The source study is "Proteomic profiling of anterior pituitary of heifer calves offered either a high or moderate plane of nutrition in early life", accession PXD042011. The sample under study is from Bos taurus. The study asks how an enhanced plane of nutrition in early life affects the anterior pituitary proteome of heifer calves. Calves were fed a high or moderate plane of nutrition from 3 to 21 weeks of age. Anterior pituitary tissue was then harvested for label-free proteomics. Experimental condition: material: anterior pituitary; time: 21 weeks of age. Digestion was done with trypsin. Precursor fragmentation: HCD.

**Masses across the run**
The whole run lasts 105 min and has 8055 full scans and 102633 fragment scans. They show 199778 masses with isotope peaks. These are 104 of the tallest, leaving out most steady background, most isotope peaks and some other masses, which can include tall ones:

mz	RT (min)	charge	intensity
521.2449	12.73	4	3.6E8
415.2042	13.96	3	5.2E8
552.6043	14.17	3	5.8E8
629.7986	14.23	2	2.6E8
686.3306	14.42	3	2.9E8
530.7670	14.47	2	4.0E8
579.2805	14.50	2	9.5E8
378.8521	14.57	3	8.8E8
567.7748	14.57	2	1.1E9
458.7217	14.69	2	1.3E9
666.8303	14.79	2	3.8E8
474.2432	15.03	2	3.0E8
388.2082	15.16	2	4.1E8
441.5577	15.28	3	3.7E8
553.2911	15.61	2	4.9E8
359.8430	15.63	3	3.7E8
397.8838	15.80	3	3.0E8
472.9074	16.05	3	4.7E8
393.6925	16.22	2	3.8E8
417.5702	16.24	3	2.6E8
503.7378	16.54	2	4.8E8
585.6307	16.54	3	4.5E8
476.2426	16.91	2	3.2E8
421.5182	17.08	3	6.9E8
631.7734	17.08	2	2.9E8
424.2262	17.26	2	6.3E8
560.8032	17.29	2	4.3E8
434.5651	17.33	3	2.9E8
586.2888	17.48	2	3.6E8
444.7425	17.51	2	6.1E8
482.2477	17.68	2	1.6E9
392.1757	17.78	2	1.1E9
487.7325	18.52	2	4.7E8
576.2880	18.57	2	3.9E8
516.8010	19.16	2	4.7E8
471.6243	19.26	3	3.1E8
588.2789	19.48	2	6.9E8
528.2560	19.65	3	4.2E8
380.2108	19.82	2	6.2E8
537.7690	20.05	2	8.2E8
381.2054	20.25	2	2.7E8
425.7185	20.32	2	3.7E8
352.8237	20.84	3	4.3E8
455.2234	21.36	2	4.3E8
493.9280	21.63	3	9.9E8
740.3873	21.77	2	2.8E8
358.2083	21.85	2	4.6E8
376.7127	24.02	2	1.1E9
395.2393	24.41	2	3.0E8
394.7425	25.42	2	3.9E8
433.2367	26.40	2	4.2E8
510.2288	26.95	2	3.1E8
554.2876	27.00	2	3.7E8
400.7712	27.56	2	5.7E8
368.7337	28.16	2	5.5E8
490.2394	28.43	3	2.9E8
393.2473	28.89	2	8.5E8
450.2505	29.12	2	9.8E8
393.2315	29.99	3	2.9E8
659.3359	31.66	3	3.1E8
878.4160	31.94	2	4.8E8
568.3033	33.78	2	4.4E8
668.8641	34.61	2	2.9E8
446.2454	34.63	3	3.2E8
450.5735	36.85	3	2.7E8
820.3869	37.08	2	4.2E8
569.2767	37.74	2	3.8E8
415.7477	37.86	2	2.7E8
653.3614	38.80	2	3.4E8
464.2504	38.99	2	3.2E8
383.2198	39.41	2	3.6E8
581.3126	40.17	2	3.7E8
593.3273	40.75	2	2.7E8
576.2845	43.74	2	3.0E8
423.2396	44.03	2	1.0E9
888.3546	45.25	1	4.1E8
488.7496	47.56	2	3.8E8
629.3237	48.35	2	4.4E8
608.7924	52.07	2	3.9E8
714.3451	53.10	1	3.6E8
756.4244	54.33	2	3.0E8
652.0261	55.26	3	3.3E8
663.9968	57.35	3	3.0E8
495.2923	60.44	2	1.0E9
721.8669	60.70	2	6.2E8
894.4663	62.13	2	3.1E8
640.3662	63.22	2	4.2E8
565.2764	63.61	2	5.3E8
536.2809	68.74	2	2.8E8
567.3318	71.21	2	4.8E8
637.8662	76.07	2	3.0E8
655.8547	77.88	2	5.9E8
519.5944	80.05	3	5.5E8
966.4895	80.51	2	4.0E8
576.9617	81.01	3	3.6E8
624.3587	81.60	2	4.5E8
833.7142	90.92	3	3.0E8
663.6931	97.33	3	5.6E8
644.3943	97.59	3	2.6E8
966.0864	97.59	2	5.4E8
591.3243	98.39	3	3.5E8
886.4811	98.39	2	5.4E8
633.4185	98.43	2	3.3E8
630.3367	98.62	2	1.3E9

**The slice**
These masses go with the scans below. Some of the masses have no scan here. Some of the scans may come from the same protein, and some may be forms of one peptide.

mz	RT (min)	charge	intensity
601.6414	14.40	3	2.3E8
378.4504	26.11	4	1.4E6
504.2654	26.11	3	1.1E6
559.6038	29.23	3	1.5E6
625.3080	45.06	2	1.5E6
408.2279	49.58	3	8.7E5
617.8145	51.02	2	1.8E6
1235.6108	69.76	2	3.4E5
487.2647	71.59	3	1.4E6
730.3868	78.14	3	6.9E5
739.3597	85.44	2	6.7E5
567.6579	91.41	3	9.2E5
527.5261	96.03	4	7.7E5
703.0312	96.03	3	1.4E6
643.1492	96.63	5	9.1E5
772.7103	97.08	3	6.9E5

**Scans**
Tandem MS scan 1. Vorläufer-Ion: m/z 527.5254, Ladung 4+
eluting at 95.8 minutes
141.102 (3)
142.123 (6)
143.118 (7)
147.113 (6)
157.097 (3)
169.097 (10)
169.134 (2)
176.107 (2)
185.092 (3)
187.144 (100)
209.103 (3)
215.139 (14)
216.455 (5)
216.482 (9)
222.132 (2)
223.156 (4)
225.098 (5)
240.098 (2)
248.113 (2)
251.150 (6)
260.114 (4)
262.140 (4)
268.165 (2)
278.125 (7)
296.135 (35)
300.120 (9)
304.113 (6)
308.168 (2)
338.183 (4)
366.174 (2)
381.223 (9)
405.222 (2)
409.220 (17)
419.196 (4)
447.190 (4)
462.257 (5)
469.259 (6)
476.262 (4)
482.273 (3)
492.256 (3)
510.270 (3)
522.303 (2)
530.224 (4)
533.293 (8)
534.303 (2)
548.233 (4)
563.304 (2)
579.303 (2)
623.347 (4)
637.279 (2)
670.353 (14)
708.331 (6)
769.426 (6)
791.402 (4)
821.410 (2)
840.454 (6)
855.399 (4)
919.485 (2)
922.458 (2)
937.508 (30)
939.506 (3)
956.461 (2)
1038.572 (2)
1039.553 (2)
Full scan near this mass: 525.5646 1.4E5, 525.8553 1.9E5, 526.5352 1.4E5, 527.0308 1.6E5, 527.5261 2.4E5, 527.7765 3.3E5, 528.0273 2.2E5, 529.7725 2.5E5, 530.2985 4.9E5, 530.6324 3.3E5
Assignment: TLASHLPSDFTPAVHASLDK - 99%
Protein: Hemoglobin subunit alpha (HBA, P01966) (or a close relative)
What each peak is:
a2: 187.144
int ASH: 296.135
y9: 937.508
int LASH: 409.220
b2: 215.139
y6: 670.353
int PA: 169.097
int PSD: 300.120
y5: 533.293
int ASH-H2O: 278.125
y7: 769.426
y1: 147.113
int HL: 251.150
y9++: 469.259
y8: 840.454
y4: 462.257
int SH: 225.098
int SHL: 338.183
y2: 262.140
b6: 623.347
int HL-CO: 223.156
int PSDFT: 548.233
int PSDF: 447.190
int PAVHA: 476.262
b5: 510.270
b5-H2O: 492.256
int PS: 185.092
int PS-CO: 157.097
int HA: 209.103
int PA-CO: 141.102
a5: 482.273
int PAVH: 405.222
y10: 1038.572
b9: 922.458
b3-H2O: 268.165

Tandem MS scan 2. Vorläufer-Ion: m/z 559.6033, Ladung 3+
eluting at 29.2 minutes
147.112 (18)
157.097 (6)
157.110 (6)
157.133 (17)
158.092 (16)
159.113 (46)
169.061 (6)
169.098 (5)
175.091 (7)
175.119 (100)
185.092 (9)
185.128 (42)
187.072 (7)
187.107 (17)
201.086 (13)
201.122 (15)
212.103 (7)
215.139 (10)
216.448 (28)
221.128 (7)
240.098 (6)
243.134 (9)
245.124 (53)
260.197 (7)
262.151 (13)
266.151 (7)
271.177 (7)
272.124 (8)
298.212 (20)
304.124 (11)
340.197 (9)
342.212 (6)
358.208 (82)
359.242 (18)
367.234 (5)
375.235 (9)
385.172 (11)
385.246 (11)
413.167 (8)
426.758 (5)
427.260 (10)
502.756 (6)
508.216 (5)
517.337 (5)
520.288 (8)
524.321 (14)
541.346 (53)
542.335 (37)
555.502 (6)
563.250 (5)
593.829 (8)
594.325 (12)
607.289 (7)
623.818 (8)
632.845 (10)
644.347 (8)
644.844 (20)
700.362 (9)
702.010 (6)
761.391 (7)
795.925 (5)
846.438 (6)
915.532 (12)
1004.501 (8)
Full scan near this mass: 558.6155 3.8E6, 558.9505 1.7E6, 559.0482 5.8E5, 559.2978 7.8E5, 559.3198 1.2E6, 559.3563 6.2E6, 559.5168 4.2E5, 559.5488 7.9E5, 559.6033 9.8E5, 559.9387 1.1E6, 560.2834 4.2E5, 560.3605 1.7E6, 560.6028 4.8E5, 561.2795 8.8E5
Assignment: ESDVLESASSHSLSTK - 90%
Protein: WD repeat-containing protein 44 (WDR44, Q9XSC3)
What each peak is:
y1: 147.112
y10: 1004.501
b4-H2O: 413.167
y12++: 623.818
y10++: 502.756
y8: 846.438

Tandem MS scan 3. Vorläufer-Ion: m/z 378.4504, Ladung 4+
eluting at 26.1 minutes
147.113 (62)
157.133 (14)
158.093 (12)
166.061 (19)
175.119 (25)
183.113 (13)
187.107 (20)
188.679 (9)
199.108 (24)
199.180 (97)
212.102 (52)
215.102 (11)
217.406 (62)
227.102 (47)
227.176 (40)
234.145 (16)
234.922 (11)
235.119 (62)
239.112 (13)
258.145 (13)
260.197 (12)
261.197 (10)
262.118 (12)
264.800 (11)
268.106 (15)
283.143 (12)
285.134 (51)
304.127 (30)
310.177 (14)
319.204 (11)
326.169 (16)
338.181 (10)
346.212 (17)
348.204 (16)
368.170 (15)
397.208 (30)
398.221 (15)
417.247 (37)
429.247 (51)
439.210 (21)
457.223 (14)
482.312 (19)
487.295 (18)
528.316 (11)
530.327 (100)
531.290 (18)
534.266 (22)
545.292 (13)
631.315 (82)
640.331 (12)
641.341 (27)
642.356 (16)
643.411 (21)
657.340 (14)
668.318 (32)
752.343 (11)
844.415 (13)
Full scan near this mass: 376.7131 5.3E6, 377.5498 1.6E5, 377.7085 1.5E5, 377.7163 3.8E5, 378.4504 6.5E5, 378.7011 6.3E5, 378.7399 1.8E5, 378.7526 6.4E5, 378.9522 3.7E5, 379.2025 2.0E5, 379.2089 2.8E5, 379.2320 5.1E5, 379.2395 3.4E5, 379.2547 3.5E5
Assignment: LFHTAPNVPHYSK - 99%
Protein: Methionine aminopeptidase 1 (METAP1, A6QLA4)
What each peak is:
y5: 631.315
y1: 147.113
y3: 397.208
y3++: 199.108
y4: 534.266
y2: 234.145
b3: 398.221
y9+++: 338.181

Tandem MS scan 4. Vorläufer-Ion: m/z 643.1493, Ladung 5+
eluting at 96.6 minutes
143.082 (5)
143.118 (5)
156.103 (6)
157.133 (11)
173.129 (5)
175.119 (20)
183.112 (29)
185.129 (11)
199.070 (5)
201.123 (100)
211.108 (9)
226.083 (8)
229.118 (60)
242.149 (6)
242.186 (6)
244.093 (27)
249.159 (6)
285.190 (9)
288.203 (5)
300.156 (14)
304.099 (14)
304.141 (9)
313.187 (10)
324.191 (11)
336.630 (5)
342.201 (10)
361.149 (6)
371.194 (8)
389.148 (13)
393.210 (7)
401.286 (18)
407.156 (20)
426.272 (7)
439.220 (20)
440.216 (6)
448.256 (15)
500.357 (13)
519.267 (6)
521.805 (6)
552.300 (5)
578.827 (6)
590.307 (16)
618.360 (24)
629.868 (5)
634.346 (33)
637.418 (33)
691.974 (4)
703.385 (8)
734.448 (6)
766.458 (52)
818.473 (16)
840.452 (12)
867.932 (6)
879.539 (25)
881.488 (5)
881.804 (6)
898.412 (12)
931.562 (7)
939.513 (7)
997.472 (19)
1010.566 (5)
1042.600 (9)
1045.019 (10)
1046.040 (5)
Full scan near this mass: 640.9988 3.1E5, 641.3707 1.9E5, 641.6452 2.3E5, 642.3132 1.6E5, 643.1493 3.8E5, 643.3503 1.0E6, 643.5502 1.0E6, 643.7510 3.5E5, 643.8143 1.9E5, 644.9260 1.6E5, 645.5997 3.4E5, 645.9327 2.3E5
Assignment: EVLDIAAGLIKPGVTTEEIDHAVHLAC(cam)IAR - 90%
Protein: Methionine aminopeptidase 1 (METAP1, A6QLA4)
What each peak is:
a2: 201.123
b2: 229.118
b4-H2O: 439.220
y1: 175.119
y5: 590.307
int DIA: 300.156
y7: 840.452
b3-H2O: 324.191
y19++: 1045.019
int IAAG: 313.187
b3: 342.201
b2-H2O: 211.108
y6: 703.385
int DIAA: 371.194
y8: 939.513
int AGL: 242.149
y15++: 867.932
y4: 519.267
y9: 1010.566
y25+++: 881.488
b5-H2O: 552.300
Probable second peptide in the scan: LPGDVTEGEVISLGLPFGK, charge 3, m/z 643.35; its peaks: y4 448.256, y6 618.360, y8 818.473, b9 898.412, y9 931.562

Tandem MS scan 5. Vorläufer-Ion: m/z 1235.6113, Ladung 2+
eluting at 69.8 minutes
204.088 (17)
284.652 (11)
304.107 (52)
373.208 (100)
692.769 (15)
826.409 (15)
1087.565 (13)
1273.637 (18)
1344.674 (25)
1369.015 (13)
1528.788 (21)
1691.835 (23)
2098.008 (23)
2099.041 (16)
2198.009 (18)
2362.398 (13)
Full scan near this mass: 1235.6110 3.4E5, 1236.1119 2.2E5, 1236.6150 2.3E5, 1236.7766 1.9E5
Assignment: TISGGYAEYALAADHTVYTLPEK - 90%
Protein: Zeta-crystallin (CRYZ, O97764)
What each peak is:
y3: 373.208
y12: 1344.674
b20: 2098.008
y15: 1691.835
y14: 1528.788
y11: 1273.637
y9: 1087.565

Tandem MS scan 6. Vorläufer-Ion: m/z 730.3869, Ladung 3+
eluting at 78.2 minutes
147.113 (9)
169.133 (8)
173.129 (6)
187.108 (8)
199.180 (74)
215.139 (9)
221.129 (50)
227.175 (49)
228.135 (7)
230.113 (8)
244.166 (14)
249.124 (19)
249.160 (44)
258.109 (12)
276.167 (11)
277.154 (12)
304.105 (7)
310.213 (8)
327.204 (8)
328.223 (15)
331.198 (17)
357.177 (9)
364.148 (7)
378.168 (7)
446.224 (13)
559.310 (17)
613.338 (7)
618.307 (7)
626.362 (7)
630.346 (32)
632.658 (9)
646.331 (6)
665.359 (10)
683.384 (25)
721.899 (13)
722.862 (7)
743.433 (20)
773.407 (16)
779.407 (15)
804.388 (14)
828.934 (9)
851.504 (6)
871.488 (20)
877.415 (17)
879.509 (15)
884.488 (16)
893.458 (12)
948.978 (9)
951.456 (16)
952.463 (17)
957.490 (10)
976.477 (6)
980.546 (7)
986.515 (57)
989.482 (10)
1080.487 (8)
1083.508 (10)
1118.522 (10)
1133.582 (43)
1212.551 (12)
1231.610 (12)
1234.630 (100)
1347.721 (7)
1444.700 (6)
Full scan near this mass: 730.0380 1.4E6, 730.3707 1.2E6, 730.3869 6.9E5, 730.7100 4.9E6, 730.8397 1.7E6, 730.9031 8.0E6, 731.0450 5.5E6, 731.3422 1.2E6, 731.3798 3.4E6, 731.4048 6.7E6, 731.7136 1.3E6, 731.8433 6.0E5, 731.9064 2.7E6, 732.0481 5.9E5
Assignment: RLGYNASDVQSLSALGFVYK selected as M+1 - 45% or QFYNKQGTLPRHSSLTSPK - 5%
Protein: Interferon-induced protein with tetratricopeptide repeats 5 (IFIT5, Q17QZ9), if the peptide is right
What each peak is, taking the likeliest candidate:
b8: 877.415
y8: 884.488
b15-H2O++: 779.407
y1: 147.113
b14-H2O++: 722.862
y5: 613.338
y9-NH3: 980.546
b9: 976.477

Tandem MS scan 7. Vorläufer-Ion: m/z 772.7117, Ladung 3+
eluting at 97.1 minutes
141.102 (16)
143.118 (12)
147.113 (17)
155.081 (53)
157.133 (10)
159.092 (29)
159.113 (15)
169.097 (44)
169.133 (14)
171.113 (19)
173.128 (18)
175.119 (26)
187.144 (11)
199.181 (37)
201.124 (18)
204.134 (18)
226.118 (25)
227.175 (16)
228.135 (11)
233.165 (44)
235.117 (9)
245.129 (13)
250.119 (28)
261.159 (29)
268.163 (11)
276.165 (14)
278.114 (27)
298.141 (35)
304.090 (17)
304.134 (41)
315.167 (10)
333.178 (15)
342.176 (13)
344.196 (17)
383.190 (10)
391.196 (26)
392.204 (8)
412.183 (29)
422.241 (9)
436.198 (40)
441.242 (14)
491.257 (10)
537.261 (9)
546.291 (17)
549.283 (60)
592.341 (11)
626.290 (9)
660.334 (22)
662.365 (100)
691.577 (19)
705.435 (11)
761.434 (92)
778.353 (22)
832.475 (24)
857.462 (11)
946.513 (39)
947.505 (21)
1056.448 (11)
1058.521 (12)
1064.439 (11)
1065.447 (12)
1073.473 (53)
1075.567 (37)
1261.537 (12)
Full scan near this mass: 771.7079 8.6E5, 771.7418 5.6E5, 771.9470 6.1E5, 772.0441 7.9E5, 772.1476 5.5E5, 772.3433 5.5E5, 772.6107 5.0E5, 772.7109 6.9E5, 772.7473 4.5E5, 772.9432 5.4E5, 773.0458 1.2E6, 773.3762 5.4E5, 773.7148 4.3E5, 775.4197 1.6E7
Assignment: FPVFSMSYNPAENAVLLC(cam)TR - 99%
Protein: Coatomer subunit alpha (COPA, Q27954)
What each peak is:
y5: 662.365
y6: 761.434
y4: 549.283
b9: 1073.473
y3: 436.198
y8: 946.513
y9: 1075.567
int PAE: 298.141
int NPAE: 412.183
y1: 175.119
y7: 832.475
b7-H2O: 778.353
b3: 344.196
y2: 276.165
b2: 245.129
y9-NH3: 1058.521
b9-NH3: 1056.448
b4: 491.257

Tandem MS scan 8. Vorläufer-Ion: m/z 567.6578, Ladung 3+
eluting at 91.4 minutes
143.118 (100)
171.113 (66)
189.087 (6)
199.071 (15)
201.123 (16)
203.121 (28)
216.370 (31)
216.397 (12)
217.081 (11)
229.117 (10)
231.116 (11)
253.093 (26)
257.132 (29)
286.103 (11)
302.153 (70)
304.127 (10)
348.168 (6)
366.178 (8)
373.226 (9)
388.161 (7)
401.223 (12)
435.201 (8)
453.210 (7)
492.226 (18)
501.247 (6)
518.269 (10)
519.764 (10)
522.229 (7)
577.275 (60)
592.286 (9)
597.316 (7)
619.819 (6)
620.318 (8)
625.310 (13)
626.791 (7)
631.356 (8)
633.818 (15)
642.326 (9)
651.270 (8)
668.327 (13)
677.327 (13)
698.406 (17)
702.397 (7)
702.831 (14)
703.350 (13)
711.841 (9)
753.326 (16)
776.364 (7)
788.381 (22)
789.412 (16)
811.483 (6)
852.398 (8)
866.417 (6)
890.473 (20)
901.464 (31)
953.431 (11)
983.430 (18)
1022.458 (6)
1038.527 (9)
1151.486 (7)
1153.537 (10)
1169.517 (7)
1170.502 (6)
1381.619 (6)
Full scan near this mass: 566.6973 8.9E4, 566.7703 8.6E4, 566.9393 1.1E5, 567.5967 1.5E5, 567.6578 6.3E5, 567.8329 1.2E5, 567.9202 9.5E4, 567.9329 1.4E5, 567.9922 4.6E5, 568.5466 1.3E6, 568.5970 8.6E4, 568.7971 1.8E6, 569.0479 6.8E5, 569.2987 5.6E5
Assignment: LKVDELITSAISHFK - 90%
Protein: Interferon-induced protein with tetratricopeptide repeats 5 (IFIT5, Q17QZ9)
What each peak is:
y8: 890.473
b6: 698.406
y7: 789.412
y4: 518.269
y5: 631.356
y6: 702.397
b7: 811.483
y4-NH3: 501.247

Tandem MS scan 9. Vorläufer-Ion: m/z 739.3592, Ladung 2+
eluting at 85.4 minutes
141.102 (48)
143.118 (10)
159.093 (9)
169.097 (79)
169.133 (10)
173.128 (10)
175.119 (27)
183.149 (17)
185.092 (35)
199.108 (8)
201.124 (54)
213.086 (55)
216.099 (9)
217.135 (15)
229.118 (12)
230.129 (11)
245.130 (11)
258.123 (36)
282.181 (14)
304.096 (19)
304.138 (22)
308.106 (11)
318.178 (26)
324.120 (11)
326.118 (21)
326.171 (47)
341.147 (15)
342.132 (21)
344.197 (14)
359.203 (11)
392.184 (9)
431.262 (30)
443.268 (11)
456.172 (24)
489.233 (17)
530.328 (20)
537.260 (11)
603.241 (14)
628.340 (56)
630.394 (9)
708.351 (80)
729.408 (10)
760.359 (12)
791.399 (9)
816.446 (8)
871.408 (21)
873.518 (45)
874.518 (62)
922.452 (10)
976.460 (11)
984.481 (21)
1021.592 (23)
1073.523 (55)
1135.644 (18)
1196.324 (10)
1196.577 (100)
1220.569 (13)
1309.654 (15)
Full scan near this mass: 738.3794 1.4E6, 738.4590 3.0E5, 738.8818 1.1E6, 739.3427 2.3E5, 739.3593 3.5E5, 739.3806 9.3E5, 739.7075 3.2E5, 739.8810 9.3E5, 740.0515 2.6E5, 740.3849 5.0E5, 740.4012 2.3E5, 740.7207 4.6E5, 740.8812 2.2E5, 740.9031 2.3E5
Assignment: WAFPC(cam)GTWLPSR - 90%
Protein: L-aminoadipate-semialdehyde dehydrogenase-phosphopantetheinyl transferase (AASDHPPT, A0A3Q1LL63)
What each peak is:
y9: 1073.523
b2: 258.123
y1: 175.119
y10: 1220.569
y9++: 537.260
y8: 976.460
a2: 230.129
y3: 359.203
immonium W: 159.093
y7: 816.446
Probable second peptide in the scan: DPENFPFVVLGNK, charge 2, m/z 738.38; its peaks: b2 213.086, y3 318.178, b3 342.132, y4 431.262, b4 456.172, y5 530.328, b5 603.241, y8 873.518

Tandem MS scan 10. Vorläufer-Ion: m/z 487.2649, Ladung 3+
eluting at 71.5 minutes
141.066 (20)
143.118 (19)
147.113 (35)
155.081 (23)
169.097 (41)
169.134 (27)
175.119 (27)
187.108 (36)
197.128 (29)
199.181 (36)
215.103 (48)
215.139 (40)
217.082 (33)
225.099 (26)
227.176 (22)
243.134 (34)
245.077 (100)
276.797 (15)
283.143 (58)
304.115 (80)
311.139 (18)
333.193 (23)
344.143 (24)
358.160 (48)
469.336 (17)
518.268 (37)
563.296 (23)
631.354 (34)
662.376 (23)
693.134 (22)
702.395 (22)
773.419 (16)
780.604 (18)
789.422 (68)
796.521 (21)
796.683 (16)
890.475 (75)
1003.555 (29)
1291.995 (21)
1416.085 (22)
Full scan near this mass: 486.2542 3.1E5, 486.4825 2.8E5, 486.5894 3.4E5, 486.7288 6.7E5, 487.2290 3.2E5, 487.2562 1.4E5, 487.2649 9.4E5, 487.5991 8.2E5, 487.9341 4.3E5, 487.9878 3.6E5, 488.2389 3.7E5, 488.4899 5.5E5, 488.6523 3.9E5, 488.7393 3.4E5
Compared with scan 8, this peptide measures about 241.18 Da lighter. The peaks in common include scan 8's y4, y5, y6, y7 and y8.
Assignment: VDELITSAISHFK - 99%
Protein: Interferon-induced protein with tetratricopeptide repeats 5 (IFIT5, Q17QZ9)
What each peak is:
y8: 890.475
y7: 789.422
b2: 215.103
int DEL: 358.160
y4: 518.268
a2: 187.108
y1: 147.113
y5: 631.354
y9: 1003.555
b3: 344.143
y6: 702.395

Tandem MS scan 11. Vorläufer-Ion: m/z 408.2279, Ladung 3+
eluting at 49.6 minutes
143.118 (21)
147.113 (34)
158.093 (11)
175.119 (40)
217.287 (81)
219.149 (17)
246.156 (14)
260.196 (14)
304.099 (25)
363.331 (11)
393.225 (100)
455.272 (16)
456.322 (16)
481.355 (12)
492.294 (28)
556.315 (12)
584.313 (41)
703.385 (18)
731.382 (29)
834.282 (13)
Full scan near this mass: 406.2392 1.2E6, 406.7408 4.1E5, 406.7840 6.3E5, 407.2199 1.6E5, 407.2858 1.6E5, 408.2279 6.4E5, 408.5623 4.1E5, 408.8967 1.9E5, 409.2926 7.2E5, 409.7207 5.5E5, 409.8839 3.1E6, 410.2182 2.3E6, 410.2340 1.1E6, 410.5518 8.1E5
Assignment: ERIGQFVFAR - 99%
Protein: L-aminoadipate-semialdehyde dehydrogenase-phosphopantetheinyl transferase (AASDHPPT, A0A3Q1LL63)
What each peak is:
y3: 393.225
b5: 584.313
y1: 175.119
b6: 731.382
y4: 492.294
a6: 703.385
int RIGQ: 455.272
y2: 246.156
y1-NH3: 158.093

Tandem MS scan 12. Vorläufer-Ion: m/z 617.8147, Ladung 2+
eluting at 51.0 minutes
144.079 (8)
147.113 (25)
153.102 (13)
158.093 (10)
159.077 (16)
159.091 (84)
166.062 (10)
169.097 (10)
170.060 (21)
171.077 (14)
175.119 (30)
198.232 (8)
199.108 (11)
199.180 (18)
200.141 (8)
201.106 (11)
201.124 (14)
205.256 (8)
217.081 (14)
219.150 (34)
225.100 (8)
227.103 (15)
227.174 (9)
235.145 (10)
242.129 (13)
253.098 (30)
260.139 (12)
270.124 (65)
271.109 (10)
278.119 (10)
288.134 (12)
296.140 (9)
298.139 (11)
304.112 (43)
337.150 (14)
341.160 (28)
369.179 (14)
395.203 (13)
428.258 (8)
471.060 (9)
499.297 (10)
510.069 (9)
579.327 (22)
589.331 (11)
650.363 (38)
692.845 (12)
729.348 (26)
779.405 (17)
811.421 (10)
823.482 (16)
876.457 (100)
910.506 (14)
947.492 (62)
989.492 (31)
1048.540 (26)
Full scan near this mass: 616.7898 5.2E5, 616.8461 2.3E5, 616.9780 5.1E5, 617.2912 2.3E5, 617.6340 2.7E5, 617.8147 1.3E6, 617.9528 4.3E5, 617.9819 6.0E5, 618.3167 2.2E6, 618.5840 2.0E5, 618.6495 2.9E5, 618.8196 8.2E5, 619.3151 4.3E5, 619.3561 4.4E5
Assignment: WTAPEAALYGR - 98%
Protein: Tyrosine-protein kinase Fyn (FYN, A0JNB0)
What each peak is:
y8: 876.457
immonium W: 159.091
b2-H2O: 270.124
y9: 947.492
y6: 650.363
y1: 175.119
b3-H2O: 341.160
y10: 1048.540
y5: 579.327
y7: 779.405
int PE: 227.103
int APEA: 369.179
y3: 395.203
b2: 288.134
a2: 260.139
int APE: 298.139
int PE-CO: 199.108
int AP: 169.097
y1-NH3: 158.093

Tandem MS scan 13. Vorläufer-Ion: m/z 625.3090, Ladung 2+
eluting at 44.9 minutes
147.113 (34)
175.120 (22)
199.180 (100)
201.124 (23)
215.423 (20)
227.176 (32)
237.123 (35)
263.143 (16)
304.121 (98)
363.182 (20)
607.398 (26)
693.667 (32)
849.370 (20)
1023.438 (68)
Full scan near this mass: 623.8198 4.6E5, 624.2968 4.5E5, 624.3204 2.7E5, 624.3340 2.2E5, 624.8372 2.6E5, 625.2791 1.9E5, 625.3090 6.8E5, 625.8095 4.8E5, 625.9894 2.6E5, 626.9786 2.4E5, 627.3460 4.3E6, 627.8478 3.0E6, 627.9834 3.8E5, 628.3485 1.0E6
Assignment: LLSSEDIEGMR - 85%
Protein: Methionine aminopeptidase 1 (METAP1, A6QLA4)
What each peak is:
a2: 199.180
y9: 1023.438
b2: 227.176
int LS: 201.124
y1: 175.120
y3: 363.182
y7: 849.370

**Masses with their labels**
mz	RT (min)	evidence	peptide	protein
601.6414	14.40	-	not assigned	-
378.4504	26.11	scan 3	LFHTAPNVPHYSK	METAP1
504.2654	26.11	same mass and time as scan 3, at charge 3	LFHTAPNVPHYSK	METAP1
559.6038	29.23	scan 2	ESDVLESASSHSLSTK	WDR44
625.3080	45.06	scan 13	LLSSEDIEGMR	METAP1
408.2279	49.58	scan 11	ERIGQFVFAR	AASDHPPT
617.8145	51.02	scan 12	WTAPEAALYGR	FYN
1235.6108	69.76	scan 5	TISGGYAEYALAADHTVYTLPEK	CRYZ
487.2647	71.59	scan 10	VDELITSAISHFK	IFIT5
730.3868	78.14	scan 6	RLGYNASDVQSLSALGFVYK selected as M+1 (only a guess)	IFIT5, if the peptide is right
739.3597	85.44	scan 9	WAFPC(cam)GTWLPSR	AASDHPPT
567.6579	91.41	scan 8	LKVDELITSAISHFK	IFIT5
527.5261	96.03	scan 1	TLASHLPSDFTPAVHASLDK	HBA (or a close relative)
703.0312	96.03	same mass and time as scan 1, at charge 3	TLASHLPSDFTPAVHASLDK	HBA (or a close relative)
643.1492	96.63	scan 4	EVLDIAAGLIKPGVTTEEIDHAVHLAC(cam)IAR	METAP1
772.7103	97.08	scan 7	FPVFSMSYNPAENAVLLC(cam)TR	COPA

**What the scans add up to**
- Scans 3, 4 and 13: 3 peptides of Methionine aminopeptidase 1 (METAP1, A6QLA4). These scans cover residues 130-140, 148-177 and 299-311 of its 386 residues.
- Scans 8 and 10: 2 peptides of Interferon-induced protein with tetratricopeptide repeats 5 (IFIT5, Q17QZ9). These scans cover residues 314-328 of its 482 residues. Scan 6 may belong here too.
- Scans 9 and 11: 2 peptides of L-aminoadipate-semialdehyde dehydrogenase-phosphopantetheinyl transferase (AASDHPPT, A0A3Q1LL63). These scans cover residues 19-30 and 46-55 of its 309 residues.